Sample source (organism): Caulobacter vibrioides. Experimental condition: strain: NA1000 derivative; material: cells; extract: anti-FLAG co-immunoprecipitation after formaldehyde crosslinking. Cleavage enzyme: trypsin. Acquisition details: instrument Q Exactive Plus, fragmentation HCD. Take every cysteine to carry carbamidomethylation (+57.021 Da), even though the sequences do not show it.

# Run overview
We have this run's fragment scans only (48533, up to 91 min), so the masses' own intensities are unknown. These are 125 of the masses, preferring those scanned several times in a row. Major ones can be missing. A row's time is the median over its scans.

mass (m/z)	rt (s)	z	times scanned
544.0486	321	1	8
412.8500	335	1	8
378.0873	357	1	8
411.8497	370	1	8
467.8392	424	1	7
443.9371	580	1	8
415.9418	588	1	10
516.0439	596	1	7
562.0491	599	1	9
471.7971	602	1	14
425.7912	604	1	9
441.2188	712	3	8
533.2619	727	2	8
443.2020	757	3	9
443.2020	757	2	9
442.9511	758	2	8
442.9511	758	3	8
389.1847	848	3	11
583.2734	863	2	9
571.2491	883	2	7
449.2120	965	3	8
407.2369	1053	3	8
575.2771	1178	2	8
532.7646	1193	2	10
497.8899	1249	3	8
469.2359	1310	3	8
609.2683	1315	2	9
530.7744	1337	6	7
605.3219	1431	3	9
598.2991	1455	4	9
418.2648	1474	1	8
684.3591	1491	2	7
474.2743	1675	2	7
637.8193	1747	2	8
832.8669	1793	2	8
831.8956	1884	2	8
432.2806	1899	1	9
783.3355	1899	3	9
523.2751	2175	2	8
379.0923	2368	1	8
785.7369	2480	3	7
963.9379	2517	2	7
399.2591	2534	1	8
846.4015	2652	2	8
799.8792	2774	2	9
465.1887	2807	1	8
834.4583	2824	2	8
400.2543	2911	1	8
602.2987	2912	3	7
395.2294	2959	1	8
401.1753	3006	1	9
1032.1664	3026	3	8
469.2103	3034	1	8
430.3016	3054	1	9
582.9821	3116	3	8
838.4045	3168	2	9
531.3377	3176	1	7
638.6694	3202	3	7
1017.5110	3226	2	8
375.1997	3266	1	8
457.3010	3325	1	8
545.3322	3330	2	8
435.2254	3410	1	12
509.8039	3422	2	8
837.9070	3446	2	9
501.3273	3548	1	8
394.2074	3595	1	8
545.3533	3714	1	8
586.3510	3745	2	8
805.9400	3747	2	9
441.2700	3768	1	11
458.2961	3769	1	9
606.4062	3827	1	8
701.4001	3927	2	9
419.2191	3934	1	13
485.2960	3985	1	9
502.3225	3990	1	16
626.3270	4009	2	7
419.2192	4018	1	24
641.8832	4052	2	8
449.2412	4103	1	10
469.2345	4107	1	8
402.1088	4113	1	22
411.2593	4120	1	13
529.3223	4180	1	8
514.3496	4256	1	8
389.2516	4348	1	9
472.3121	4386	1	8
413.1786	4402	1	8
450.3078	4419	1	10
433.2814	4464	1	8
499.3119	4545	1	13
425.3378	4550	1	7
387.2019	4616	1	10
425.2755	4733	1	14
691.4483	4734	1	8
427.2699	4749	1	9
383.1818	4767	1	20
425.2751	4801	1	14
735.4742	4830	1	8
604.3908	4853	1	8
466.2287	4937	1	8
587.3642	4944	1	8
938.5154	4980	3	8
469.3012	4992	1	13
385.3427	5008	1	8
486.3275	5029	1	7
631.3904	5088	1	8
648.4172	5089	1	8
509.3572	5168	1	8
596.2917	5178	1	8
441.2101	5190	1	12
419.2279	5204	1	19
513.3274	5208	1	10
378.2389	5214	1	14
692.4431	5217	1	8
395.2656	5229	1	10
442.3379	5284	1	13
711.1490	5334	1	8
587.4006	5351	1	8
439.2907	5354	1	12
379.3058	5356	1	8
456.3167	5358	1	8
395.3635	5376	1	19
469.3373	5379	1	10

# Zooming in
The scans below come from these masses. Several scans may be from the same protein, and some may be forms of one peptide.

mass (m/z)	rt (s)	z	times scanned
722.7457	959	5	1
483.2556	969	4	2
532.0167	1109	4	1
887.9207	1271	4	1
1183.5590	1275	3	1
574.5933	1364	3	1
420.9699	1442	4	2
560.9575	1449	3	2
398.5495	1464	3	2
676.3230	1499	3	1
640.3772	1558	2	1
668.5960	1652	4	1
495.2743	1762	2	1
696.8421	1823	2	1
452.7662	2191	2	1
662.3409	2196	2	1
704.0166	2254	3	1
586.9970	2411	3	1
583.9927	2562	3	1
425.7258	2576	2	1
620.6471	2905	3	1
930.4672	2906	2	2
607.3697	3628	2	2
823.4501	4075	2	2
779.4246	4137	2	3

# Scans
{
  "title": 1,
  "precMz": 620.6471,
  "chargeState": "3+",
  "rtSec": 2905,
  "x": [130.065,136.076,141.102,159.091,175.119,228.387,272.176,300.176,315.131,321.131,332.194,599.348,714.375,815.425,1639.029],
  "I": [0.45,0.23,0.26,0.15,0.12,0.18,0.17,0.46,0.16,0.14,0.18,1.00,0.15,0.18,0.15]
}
Top hit: IWAQDAVNFTDPAVNAK, highly likely
Protein: beta-glucosidase (CCNA_03149, A0A0H3CBJ4)
Identified fragments: 332.194 [y3] | 599.348 [y6] | 714.375 [y7] | 815.425 [y8] | 300.176 [b2] | 272.176 [a2] | 315.131 [internal-AQD] | 159.091 [imm. W]

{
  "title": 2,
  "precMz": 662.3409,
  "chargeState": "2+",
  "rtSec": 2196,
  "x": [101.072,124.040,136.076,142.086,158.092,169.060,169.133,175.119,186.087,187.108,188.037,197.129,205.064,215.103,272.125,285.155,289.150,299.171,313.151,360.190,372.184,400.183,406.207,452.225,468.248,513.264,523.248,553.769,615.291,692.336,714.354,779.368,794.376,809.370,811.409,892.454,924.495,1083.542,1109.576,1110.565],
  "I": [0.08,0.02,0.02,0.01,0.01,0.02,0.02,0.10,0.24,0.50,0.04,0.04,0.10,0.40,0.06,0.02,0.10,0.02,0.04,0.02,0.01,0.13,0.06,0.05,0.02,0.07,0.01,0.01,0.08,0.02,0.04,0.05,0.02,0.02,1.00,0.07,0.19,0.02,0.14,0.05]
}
Top hit: DVGQLPVYYNR, almost certain
Protein: beta-glucosidase (CCNA_03149, A0A0H3CBJ4)
Identified fragments: 175.119 [y1] | 452.225 [y3] | 615.291 [y4] | 714.354 [y5] | 811.409 [y6] | 406.207 [y6²⁺] | 924.495 [y7] | 1109.576 [y9] | 215.103 [b2] | 272.125 [b3] | 400.183 [b4] | 513.264 [b5] | 158.092 [y1-NH3] | 794.376 [y6-NH3] | 187.108 [a2] | 169.133 [internal-PV-CO] | 186.087 [internal-GQ] | 197.129 [internal-PV] | 285.155 [internal-VGQ] | 299.171 [internal-GQL] | 360.190 [internal-PVY] | 101.072 [imm. Q] | 136.076 [imm. Y]

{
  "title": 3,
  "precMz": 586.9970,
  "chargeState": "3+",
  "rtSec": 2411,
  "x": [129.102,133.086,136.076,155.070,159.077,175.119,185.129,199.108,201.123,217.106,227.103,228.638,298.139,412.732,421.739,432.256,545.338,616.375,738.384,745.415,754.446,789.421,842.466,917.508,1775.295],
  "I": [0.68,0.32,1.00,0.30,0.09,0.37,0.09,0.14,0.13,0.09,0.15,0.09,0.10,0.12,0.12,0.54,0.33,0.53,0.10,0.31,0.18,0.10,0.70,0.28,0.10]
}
Top hit: KLIVEGNYPEALSVAR, highly likely
Protein: Methionine synthase (CCNA_02221, A0A0H3CA50)
Identified fragments: 175.119 [y1] | 432.256 [y4] | 545.338 [y5] | 616.375 [y6] | 745.415 [y7] | 842.466 [y8] | 421.739 [y8²⁺] | 754.446 [b7] | 917.508 [b8] | 412.732 [y8-H2O²⁺] | 185.129 [internal-AL] | 199.108 [internal-PE-CO] | 201.123 [internal-LS] | 227.103 [internal-PE] | 298.139 [internal-PEA] | 136.076 [imm. Y]

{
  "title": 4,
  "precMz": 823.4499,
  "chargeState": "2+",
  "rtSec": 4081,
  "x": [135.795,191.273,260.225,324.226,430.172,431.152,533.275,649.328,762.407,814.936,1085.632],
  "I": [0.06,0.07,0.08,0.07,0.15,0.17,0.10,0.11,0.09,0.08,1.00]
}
Top hit: QGFDIPLLIGGATTSR, about even
Protein: Methionine synthase (CCNA_02221, A0A0H3CA50), if the peptide is right
Identified fragments: 649.328 [y7] | 762.407 [y8] | 1085.632 [y11] | 430.172 [b4-H2O] | 431.152 [b4-NH3] | 814.936 [parent-NH3²⁺] | 324.226 [internal-IPL]

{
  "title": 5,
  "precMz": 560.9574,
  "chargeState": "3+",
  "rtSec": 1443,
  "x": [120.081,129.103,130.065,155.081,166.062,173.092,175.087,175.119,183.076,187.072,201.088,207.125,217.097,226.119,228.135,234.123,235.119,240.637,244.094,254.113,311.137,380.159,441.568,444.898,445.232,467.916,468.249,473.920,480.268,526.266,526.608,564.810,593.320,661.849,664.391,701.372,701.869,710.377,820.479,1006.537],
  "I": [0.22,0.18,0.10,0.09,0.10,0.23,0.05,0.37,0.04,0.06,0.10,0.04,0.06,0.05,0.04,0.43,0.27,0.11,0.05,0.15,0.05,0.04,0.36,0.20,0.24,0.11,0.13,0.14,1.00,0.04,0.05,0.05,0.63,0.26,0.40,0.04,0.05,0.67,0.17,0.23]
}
Top hit: NFPHGLGQISRPSDR, highly likely
Protein: beta-glucosidase (CCNA_03149, A0A0H3CBJ4)
Identified fragments: 175.119 [y1] | 564.810 [y10²⁺] | 593.320 [y11²⁺] | 661.849 [y12²⁺] | 441.568 [y12³⁺] | 710.377 [y13²⁺] | 473.920 [y13³⁺] | 526.266 [b10²⁺] | 701.372 [y13-H2O²⁺] | 701.869 [y13-NH3²⁺] | 234.123 [a2] | 228.135 [internal-GLG] | 120.081 [imm. F]

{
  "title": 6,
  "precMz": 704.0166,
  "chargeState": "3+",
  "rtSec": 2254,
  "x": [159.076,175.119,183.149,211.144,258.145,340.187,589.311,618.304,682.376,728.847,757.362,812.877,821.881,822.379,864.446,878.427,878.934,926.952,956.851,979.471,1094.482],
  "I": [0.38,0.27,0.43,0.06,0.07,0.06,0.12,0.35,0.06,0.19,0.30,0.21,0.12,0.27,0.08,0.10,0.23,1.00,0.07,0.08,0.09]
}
Top hit: TGVPIEGPHKDDQFWIDR, almost certain
Protein: Zn-dependent hydrolase, glyoxalase II family (CCNA_01241, A0A0H3C7G9)
Identified fragments: 175.119 [y1] | 589.311 [y4] | 864.446 [y6] | 979.471 [y7] | 1094.482 [y8] | 728.847 [y11²⁺] | 757.362 [y12²⁺] | 821.881 [y13²⁺] | 878.427 [y14²⁺] | 926.952 [y15²⁺] | 618.304 [y15³⁺] | 159.076 [b2] | 258.145 [b3] | 812.877 [y13-H2O²⁺] | 183.149 [internal-PI-CO] | 211.144 [internal-PI] | 340.187 [internal-PIE]

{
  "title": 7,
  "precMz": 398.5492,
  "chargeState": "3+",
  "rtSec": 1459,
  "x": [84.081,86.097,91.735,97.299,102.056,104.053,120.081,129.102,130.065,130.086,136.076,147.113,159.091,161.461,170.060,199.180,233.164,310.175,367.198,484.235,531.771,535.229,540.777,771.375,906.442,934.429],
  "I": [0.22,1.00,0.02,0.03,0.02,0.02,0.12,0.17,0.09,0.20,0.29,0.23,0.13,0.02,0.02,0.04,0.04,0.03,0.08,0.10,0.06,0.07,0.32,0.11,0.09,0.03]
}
Top hit: ILREEWGYK, almost certain
Protein: beta-glucosidase (CCNA_03149, A0A0H3CBJ4)
Identified fragments: 147.113 [y1] | 310.175 [y2] | 367.198 [y3] | 484.235 [y7²⁺] | 540.777 [y8²⁺] | 129.102 [y1-H2O] | 130.086 [y1-NH3] | 531.771 [y8-H2O²⁺] | 199.180 [a2] | 84.081 [imm. K-NH3] | 86.097 [imm. L/I] | 102.056 [imm. E] | 136.076 [imm. Y] | 159.091 [imm. W]

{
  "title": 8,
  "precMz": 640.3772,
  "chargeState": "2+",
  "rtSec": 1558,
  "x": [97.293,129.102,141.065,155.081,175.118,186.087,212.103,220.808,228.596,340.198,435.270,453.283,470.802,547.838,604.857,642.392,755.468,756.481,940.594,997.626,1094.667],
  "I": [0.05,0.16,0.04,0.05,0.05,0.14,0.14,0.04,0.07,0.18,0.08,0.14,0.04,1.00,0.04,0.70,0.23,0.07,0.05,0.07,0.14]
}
Top hit: ANPGGKLPVSIAR, almost certain
Protein: beta-glucosidase (CCNA_03149, A0A0H3CBJ4)
Identified fragments: 175.118 [y1] | 642.392 [y6] | 755.468 [y7] | 940.594 [y9] | 470.802 [y9²⁺] | 997.626 [y10] | 1094.667 [y11] | 547.838 [y11²⁺] | 604.857 [y12²⁺] | 186.087 [b2] | 155.081 [internal-PG] | 212.103 [internal-NP] | 340.198 [internal-PGGK] | 453.283 [internal-PGGKL]

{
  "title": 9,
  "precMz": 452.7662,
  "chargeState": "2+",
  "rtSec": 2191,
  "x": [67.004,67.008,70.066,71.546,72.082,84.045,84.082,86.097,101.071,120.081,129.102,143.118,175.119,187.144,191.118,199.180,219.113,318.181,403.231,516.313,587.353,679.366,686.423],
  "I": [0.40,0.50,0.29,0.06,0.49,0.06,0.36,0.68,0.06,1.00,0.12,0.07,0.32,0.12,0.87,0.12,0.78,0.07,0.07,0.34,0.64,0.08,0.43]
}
Top hit: AFVALVER, almost certain
Protein: 4-hydroxy-tetrahydrodipicolinate synthase (dapA, Q9A900)
Identified fragments: 175.119 [y1] | 403.231 [y3] | 516.313 [y4] | 587.353 [y5] | 686.423 [y6] | 219.113 [b2] | 318.181 [b3] | 191.118 [a2] | 72.082 [imm. V] | 84.045 [imm. E-H2O] | 86.097 [imm. L/I] | 120.081 [imm. F]

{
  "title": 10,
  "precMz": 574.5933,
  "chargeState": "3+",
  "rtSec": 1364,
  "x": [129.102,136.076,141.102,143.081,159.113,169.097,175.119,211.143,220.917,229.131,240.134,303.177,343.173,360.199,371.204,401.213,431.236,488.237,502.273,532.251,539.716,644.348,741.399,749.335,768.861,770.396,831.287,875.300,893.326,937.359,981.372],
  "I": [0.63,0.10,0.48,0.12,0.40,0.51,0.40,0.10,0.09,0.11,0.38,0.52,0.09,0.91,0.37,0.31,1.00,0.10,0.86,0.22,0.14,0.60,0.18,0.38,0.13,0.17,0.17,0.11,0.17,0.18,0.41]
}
Top hit: unassigned

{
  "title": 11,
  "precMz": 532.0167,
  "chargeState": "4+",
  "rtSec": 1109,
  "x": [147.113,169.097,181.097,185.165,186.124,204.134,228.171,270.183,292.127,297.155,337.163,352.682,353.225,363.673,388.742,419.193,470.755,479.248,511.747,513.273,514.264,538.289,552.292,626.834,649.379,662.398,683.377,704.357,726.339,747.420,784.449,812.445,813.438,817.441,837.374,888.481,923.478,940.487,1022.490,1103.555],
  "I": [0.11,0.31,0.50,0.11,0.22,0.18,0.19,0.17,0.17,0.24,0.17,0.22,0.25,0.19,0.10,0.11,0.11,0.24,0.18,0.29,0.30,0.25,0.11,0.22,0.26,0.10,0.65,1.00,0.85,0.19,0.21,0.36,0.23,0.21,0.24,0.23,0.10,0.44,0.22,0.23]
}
Top hit: YQGIRPAPGYPAQPDHTEK, highly likely
Protein: Methionine synthase (CCNA_02221, A0A0H3CA50)
Identified fragments: 147.113 [y1] | 514.264 [y4] | 726.339 [y6] | 363.673 [y6²⁺] | 1022.490 [y9] | 511.747 [y9²⁺] | 292.127 [b2] | 940.487 [b9] | 470.755 [b9²⁺] | 1103.555 [b10] | 552.292 [b10²⁺] | 837.374 [y7-NH3] | 419.193 [y7-NH3²⁺] | 923.478 [b9-NH3] | 297.155 [internal-PAQ]

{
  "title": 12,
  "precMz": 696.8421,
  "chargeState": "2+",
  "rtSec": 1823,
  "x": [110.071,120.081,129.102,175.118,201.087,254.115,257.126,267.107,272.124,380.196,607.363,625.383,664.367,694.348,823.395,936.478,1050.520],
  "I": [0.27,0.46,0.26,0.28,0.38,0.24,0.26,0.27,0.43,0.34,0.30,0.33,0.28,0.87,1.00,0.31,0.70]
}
Top hit: EAAANLEFETAAR, almost certain
Protein: UvrABC system protein B (uvrB, A0A0H3CCA9)
Identified fragments: 175.118 [y1] | 694.348 [y6] | 823.395 [y7] | 936.478 [y8] | 1050.520 [y9] | 201.087 [b2] | 272.124 [b3] | 254.115 [b3-H2O] | 257.126 [internal-AAN] | 120.081 [imm. F]

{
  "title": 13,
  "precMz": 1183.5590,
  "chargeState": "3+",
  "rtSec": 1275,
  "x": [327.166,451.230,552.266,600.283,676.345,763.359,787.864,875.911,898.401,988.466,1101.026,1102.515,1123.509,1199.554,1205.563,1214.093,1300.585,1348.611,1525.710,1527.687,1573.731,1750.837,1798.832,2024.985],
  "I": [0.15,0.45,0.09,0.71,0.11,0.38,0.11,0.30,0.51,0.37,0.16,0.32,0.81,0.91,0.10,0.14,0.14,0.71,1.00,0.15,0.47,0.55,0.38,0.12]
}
Top hit: GDDRPQTQPQPQPQPQPQPQTPPSQGGGSGWNR, highly likely
Protein: Nickel/cobalt transporter regulator (CCNA_02205, A0A0H3C9T6)
Identified fragments: 1102.515 [y11] | 1199.554 [y12] | 600.283 [y12²⁺] | 1300.585 [y13] | 1525.710 [y15] | 763.359 [y15²⁺] | 1750.837 [y17] | 875.911 [y17²⁺] | 988.466 [y19²⁺] | 1101.026 [y21²⁺] | 898.401 [b8] | 1123.509 [b10] | 1348.611 [b12] | 1573.731 [b14] | 1798.832 [b16] | 327.166 [internal-PQT] | 451.230 [internal-QPQP] | 676.345 [internal-PQPQPQ]

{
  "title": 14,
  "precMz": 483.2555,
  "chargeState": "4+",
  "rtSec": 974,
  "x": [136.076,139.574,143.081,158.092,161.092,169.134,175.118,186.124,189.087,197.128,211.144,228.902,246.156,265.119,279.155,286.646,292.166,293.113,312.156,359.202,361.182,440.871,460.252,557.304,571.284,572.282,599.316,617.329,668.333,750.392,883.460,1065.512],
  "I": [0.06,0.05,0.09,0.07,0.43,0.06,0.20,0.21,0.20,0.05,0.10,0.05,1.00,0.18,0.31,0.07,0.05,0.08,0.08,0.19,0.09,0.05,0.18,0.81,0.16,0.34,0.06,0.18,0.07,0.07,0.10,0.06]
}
Top hit: TSGGKPLYKDPTQPVDAR, highly likely
Protein: beta-glucosidase (CCNA_03149, A0A0H3CBJ4)
Identified fragments: 175.118 [y1] | 246.156 [y2] | 361.182 [y3] | 460.252 [y4] | 557.304 [y5] | 279.155 [y5²⁺] | 883.460 [y8] | 750.392 [y13²⁺] | 189.087 [b2] | 158.092 [y1-NH3] | 668.333 [y6-NH3] | 161.092 [a2] | 169.134 [internal-PV-CO] | 186.124 [internal-GK] | 197.128 [internal-PV] | 211.144 [internal-PL] | 292.166 [internal-YK] | 312.156 [internal-PVD] | 617.329 [internal-PLYKD] | 136.076 [imm. Y]

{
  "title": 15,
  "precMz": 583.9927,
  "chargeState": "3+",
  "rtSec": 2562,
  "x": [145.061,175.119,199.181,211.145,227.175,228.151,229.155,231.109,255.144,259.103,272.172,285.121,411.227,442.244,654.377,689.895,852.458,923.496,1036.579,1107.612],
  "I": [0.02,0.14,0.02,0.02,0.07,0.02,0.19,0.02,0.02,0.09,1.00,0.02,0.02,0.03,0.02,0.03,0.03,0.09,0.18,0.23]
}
Top hit: GSNLALAPVVDVARDPR, highly likely
Protein: beta-glucosidase (CCNA_03149, A0A0H3CBJ4)
Identified fragments: 175.119 [y1] | 272.172 [y2] | 654.377 [y12²⁺] | 689.895 [y13²⁺] | 145.061 [b2] | 259.103 [b3] | 255.144 [y2-NH3] | 231.109 [a3] | 411.227 [internal-PVVD] | 442.244 [internal-DVAR]

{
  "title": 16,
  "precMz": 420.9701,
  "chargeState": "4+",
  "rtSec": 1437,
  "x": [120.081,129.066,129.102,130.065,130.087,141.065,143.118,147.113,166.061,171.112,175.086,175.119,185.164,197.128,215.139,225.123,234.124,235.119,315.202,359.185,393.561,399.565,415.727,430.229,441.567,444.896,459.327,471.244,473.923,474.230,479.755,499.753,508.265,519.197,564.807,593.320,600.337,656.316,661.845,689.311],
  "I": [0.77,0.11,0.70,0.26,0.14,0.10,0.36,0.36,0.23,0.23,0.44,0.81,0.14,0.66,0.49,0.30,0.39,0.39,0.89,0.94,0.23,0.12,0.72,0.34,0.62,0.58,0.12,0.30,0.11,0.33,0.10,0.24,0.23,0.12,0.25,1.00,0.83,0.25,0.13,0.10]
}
Same neutral mass as scan 5, at another charge and at about the same time. Shared peaks include that scan's y1, y10²⁺, y11²⁺, y12²⁺, y12³⁺ and y13³⁺.
Top hit: NFPHGLGQISRPSDR, almost certain
Protein: beta-glucosidase (CCNA_03149, A0A0H3CBJ4)
Identified fragments: 175.119 [y1] | 474.230 [y4] | 359.185 [y6²⁺] | 415.727 [y7²⁺] | 479.755 [y8²⁺] | 508.265 [y9²⁺] | 564.807 [y10²⁺] | 593.320 [y11²⁺] | 661.845 [y12²⁺] | 441.567 [y12³⁺] | 473.923 [y13³⁺] | 471.244 [y8-NH3²⁺] | 499.753 [y9-NH3²⁺] | 234.124 [a2] | 143.118 [internal-GL-CO] | 171.112 [internal-GL] | 235.119 [internal-PH] | 120.081 [imm. F]

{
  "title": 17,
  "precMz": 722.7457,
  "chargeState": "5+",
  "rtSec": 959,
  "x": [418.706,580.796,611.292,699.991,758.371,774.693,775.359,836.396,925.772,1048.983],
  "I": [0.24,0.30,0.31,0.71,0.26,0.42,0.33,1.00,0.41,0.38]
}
Top hit: GGDRPQPQPQVQPQPQPEQQGGSGWNRGDRGDR, about even
Protein: Nickel/cobalt transporter regulator (CCNA_02205, A0A0H3C9T6), if the peptide is right
Identified fragments: 1048.983 [y19²⁺] | 774.693 [y21³⁺] | 611.292 [b6] | 836.396 [b8] | 418.706 [b8²⁺] | 580.796 [b11²⁺]

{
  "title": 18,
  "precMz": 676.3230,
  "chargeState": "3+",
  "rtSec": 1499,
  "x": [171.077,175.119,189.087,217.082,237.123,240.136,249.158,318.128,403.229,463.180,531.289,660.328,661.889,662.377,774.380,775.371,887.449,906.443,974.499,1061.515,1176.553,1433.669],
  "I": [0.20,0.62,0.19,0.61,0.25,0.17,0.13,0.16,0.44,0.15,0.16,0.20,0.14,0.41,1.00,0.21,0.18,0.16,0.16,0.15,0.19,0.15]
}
Top hit: TDTYIEKDSSINEQIDR, almost certain
Protein: UvrABC system protein B (uvrB, A0A0H3CCA9)
Identified fragments: 175.119 [y1] | 403.229 [y3] | 531.289 [y4] | 660.328 [y5] | 774.380 [y6] | 887.449 [y7] | 974.499 [y8] | 1061.515 [y9] | 1176.553 [y10] | 1433.669 [y12] | 217.082 [b2] | 318.128 [b3] | 463.180 [b4-H2O] | 189.087 [a2]

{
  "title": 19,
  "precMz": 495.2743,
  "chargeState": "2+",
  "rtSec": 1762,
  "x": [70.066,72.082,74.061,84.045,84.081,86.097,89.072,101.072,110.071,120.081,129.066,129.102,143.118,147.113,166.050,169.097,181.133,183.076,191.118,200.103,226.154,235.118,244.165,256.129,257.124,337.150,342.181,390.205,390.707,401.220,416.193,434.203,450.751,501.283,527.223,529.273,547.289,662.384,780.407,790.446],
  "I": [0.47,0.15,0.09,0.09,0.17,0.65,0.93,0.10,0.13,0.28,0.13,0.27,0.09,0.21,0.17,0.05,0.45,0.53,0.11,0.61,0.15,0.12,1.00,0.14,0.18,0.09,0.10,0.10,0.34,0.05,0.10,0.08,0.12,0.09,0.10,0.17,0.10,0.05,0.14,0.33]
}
Top hit: AQGAGFTIPK, almost certain
Protein: Zn-dependent hydrolase, glyoxalase II family (CCNA_01241, A0A0H3C7G9)
Identified fragments: 147.113 [y1] | 244.165 [y2] | 662.384 [y6] | 790.446 [y8] | 200.103 [b2] | 257.124 [b3] | 129.102 [y1-H2O] | 226.154 [y2-H2O] | 450.751 [y9-H2O²⁺] | 183.076 [b2-NH3] | 129.066 [internal-GA] | 70.066 [imm. P] | 74.061 [imm. T] | 84.045 [imm. Q-NH3] | 84.081 [imm. K-NH3] | 86.097 [imm. L/I] | 101.072 [imm. Q] | 120.081 [imm. F]

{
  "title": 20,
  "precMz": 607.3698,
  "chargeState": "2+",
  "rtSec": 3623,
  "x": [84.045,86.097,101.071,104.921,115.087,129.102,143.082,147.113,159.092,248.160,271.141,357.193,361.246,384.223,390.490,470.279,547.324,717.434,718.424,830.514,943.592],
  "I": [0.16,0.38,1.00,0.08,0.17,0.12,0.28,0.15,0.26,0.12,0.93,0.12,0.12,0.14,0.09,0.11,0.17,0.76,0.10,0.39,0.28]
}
Top hit: AAQLIGIWLTK, almost certain
Protein: beta-glucosidase (CCNA_03149, A0A0H3CBJ4)
Identified fragments: 147.113 [y1] | 248.160 [y2] | 361.246 [y3] | 547.324 [y4] | 717.434 [y6] | 830.514 [y7] | 943.592 [y8] | 143.082 [b2] | 271.141 [b3] | 384.223 [b4] | 129.102 [y1-H2O] | 115.087 [a2] | 357.193 [internal-GIW] | 470.279 [internal-IGIW] | 84.045 [imm. Q-NH3] | 86.097 [imm. L/I] | 101.071 [imm. Q] | 159.092 [imm. W]

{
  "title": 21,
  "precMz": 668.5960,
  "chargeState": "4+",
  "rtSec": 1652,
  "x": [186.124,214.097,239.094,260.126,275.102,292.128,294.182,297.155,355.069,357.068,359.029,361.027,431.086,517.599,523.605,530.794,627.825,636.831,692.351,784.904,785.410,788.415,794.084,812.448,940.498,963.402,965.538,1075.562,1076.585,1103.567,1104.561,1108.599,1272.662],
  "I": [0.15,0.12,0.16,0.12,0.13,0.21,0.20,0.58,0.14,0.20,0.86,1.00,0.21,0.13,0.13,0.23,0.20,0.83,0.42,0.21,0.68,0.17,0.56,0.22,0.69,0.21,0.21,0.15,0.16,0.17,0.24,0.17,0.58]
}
Relative to scan 11, the neutral mass is about 546.32 Da heavier. Shared peaks include scan 11's b2, b9 and b10. Moved by the same mass, divided by the ion's charge: that scan's y6 to 1272.662 (y11 here), y6²⁺ to 636.831 (y11²⁺ here), y9²⁺ to 784.904 (y14²⁺ here).
Top hit: YQGIRPAPGYPAQPDHTEKGTLFK, highly likely
Protein: Methionine synthase (CCNA_02221, A0A0H3CA50)
Identified fragments: 294.182 [y2] | 530.794 [y9²⁺] | 1272.662 [y11] | 636.831 [y11²⁺] | 784.904 [y14²⁺] | 523.605 [y14³⁺] | 794.084 [y22³⁺] | 292.128 [b2] | 940.498 [b9] | 1103.567 [b10] | 692.351 [y12-NH3²⁺] | 275.102 [b2-NH3] | 627.825 [b12-NH3²⁺] | 1075.562 [a10] | 186.124 [internal-KG] | 297.155 [internal-PAQ]

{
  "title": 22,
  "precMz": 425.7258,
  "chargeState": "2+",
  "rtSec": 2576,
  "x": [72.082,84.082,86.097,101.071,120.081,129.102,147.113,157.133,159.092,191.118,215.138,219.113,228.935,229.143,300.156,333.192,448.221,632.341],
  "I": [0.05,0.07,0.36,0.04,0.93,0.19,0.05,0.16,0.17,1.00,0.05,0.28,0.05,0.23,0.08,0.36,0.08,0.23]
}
Top hit: AFAIDWK, almost certain
Protein: Methionine synthase (CCNA_02221, A0A0H3CA50)
Identified fragments: 147.113 [y1] | 333.192 [y2] | 448.221 [y3] | 632.341 [y5] | 219.113 [b2] | 129.102 [y1-H2O] | 191.118 [a2] | 300.156 [internal-AID] | 84.082 [imm. K-NH3] | 86.097 [imm. L/I] | 120.081 [imm. F] | 159.092 [imm. W]

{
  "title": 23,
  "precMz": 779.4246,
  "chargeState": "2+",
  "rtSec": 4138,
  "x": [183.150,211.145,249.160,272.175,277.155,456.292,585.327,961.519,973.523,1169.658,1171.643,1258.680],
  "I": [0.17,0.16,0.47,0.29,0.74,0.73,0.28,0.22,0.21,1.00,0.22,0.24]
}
Top hit: WLSPILNYDPLAR, highly likely
Protein: Methionine synthase (CCNA_02221, A0A0H3CA50)
Identified fragments: 456.292 [y4] | 961.519 [y8] | 1171.643 [y10] | 1258.680 [y11] | 272.175 [a2]

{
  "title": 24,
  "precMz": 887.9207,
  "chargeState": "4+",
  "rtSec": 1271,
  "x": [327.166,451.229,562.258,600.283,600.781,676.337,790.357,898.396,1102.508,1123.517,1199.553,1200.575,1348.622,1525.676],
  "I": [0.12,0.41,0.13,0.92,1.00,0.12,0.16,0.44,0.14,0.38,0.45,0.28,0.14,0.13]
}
The same neutral mass as scan 13, in a different charge state and at about the same time. Shared peaks include that scan's b8, b10, b12, y11, y12 and y12²⁺.
Top hit: GDDRPQTQPQPQPQPQPQPQTPPSQGGGSGWNR, about even
Protein: Nickel/cobalt transporter regulator (CCNA_02205, A0A0H3C9T6), if the peptide is right
Identified fragments: 790.357 [y8] | 1102.508 [y11] | 1199.553 [y12] | 600.283 [y12²⁺] | 898.396 [b8] | 1123.517 [b10] | 562.258 [b10²⁺] | 1348.622 [b12] | 327.166 [internal-PQT] | 451.229 [internal-QPQP] | 676.337 [internal-PQPQPQ] | 600.781 [y12²⁺+i]

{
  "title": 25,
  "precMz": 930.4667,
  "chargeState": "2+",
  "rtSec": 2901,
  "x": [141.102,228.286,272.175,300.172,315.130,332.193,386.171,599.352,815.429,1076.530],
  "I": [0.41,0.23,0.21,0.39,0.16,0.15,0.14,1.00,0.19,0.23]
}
The same neutral mass as scan 1, at another charge and at about the same time. Recurring here: that scan's b2, y3, y6 and y8.
Top hit: IWAQDAVNFTDPAVNAK, highly likely
Protein: beta-glucosidase (CCNA_03149, A0A0H3CBJ4)
Identified fragments: 332.193 [y3] | 599.352 [y6] | 815.429 [y8] | 1076.530 [y10] | 300.172 [b2] | 272.175 [a2] | 315.130 [internal-AQD]

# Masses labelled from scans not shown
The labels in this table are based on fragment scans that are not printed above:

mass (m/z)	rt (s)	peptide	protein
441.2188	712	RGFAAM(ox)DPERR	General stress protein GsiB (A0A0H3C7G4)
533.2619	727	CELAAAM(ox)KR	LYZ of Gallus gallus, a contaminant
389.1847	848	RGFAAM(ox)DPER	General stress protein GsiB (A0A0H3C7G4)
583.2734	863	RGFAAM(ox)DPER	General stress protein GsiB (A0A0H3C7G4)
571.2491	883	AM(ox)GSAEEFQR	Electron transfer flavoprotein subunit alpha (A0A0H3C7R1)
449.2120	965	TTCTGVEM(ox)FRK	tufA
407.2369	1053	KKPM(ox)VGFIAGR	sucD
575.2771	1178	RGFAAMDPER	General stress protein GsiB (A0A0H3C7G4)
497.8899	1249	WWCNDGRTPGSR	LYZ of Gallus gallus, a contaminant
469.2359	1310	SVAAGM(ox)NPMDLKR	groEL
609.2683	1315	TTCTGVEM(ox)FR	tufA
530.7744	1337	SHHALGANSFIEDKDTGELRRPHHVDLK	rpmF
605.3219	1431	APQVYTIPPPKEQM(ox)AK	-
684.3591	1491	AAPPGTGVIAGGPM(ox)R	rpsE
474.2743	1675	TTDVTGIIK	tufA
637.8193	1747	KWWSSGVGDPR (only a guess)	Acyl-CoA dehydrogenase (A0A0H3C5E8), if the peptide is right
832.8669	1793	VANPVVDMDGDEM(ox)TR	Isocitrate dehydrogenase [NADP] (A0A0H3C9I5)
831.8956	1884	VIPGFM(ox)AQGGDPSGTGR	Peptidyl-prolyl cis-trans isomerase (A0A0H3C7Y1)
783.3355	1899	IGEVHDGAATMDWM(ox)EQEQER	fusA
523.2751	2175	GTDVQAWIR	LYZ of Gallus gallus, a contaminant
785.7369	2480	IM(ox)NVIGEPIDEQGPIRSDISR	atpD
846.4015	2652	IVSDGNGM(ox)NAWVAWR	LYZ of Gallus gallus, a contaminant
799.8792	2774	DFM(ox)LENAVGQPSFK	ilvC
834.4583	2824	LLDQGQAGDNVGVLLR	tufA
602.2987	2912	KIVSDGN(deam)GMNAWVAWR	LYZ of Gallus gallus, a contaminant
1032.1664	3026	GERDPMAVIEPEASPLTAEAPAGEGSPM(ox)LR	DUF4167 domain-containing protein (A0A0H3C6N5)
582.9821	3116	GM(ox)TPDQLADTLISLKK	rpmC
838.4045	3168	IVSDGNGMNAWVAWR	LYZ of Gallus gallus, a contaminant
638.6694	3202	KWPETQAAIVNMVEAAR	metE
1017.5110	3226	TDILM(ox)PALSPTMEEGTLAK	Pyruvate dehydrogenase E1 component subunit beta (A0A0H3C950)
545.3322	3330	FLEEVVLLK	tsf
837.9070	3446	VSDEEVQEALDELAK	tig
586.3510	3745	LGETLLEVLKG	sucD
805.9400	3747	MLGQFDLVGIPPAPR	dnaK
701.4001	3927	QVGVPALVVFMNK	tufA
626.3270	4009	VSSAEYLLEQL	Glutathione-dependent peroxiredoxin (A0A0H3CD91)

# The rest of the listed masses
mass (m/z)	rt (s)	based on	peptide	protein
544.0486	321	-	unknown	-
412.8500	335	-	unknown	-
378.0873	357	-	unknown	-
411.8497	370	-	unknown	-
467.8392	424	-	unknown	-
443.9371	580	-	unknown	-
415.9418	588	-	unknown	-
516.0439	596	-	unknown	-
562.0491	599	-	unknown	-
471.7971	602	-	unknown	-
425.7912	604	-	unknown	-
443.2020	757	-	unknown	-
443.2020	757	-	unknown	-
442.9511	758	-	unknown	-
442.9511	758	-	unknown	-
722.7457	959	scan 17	GGDRPQPQPQVQPQPQPEQQGGSGWNRGDRGDR (uncertain)	Nickel/cobalt transporter regulator (A0A0H3C9T6), if the peptide is right
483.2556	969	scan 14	TSGGKPLYKDPTQPVDAR	beta-glucosidase (A0A0H3CBJ4)
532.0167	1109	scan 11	YQGIRPAPGYPAQPDHTEK	Methionine synthase (A0A0H3CA50)
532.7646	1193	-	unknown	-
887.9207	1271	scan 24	GDDRPQTQPQPQPQPQPQPQTPPSQGGGSGWNR (uncertain)	Nickel/cobalt transporter regulator (A0A0H3C9T6), if the peptide is right
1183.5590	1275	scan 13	GDDRPQTQPQPQPQPQPQPQTPPSQGGGSGWNR	Nickel/cobalt transporter regulator (A0A0H3C9T6)
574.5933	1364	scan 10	unknown	-
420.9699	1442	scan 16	NFPHGLGQISRPSDR	beta-glucosidase (A0A0H3CBJ4)
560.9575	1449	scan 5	NFPHGLGQISRPSDR	beta-glucosidase (A0A0H3CBJ4)
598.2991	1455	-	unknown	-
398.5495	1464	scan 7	ILREEWGYK	beta-glucosidase (A0A0H3CBJ4)
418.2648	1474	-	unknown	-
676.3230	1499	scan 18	TDTYIEKDSSINEQIDR	uvrB
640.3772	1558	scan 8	ANPGGKLPVSIAR	beta-glucosidase (A0A0H3CBJ4)
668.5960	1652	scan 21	YQGIRPAPGYPAQPDHTEKGTLFK	Methionine synthase (A0A0H3CA50)
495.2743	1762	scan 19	AQGAGFTIPK	Zn-dependent hydrolase, glyoxalase II family (A0A0H3C7G9)
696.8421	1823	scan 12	EAAANLEFETAAR	uvrB
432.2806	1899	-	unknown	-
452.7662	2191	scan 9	AFVALVER	dapA
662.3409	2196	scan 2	DVGQLPVYYNR	beta-glucosidase (A0A0H3CBJ4)
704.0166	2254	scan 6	TGVPIEGPHKDDQFWIDR	Zn-dependent hydrolase, glyoxalase II family (A0A0H3C7G9)
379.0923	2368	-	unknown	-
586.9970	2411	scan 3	KLIVEGNYPEALSVAR	Methionine synthase (A0A0H3CA50)
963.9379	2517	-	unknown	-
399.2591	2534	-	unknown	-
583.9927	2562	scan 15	GSNLALAPVVDVARDPR	beta-glucosidase (A0A0H3CBJ4)
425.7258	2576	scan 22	AFAIDWK	Methionine synthase (A0A0H3CA50)
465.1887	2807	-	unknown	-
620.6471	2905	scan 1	IWAQDAVNFTDPAVNAK	beta-glucosidase (A0A0H3CBJ4)
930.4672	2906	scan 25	IWAQDAVNFTDPAVNAK	beta-glucosidase (A0A0H3CBJ4)
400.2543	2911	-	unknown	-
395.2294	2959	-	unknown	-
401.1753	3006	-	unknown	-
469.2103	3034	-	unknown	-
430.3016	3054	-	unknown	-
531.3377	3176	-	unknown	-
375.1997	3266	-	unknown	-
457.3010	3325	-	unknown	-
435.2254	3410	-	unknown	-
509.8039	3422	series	likely a PEG-type polymer or detergent, one of a series with steps of C2H4O	-
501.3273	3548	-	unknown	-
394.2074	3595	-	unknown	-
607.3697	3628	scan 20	AAQLIGIWLTK	beta-glucosidase (A0A0H3CBJ4)
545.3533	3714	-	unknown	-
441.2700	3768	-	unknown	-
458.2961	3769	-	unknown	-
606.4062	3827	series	likely a PEG-type polymer or detergent, one of a series with steps of C2H4O	-
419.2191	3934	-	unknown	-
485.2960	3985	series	likely a PEG-type polymer or detergent, one of a series with steps of C2H4O	-
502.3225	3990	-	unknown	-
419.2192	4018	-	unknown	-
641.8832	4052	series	likely a PEG-type polymer or detergent, one of a series with steps of C2H4O	-
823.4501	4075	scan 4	QGFDIPLLIGGATTSR (uncertain)	Methionine synthase (A0A0H3CA50), if the peptide is right
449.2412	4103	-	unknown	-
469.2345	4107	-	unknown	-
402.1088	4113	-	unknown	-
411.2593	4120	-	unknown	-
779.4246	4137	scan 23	WLSPILNYDPLAR	Methionine synthase (A0A0H3CA50)
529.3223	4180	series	likely a PEG-type polymer or detergent, one of a series with steps of C2H4O	-
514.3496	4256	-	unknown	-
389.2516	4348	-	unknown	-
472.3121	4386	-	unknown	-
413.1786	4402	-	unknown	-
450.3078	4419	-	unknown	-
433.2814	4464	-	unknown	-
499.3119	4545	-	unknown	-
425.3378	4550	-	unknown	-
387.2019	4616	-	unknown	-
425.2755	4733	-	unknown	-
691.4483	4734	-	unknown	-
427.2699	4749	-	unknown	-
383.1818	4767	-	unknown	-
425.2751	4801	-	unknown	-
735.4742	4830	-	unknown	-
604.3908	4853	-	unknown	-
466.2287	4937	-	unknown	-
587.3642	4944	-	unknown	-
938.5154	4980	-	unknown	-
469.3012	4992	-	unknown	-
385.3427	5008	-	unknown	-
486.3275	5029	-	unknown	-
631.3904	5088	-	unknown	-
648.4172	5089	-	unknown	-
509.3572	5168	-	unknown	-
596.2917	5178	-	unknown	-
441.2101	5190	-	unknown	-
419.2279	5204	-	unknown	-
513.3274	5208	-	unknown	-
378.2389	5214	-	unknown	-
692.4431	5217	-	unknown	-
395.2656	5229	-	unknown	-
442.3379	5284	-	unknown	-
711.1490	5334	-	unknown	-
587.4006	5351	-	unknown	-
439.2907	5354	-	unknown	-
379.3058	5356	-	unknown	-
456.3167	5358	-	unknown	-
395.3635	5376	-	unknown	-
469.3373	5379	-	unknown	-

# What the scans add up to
- Scans 1, 2, 5, 7, 8, 14, 15, 16, 20 and 25: 8 peptides of beta-glucosidase (CCNA_03149, A0A0H3CBJ4). These scans cover residues 35-52, 66-76, 94-108, 204-220, 329-337, 520-536 and 641-664 of its 806 residues.
- Scans 3, 11, 21, 22 and 23: 5 peptides of Methionine synthase (CCNA_02221, A0A0H3CA50). These scans cover residues 26-41, 572-578, 794-817 and 881-893 of its 899 residues. Scan 4 may belong here too.
- Scans 6 and 19: 2 peptides of Zn-dependent hydrolase, glyoxalase II family (CCNA_01241, A0A0H3C7G9). These scans cover residues 78-95 and 224-233 of its 238 residues.
- Scans 12 and 18: 2 peptides of UvrABC system protein B (uvrB, A0A0H3CCA9). These scans cover residues 147-163 and 685-697 of its 749 residues.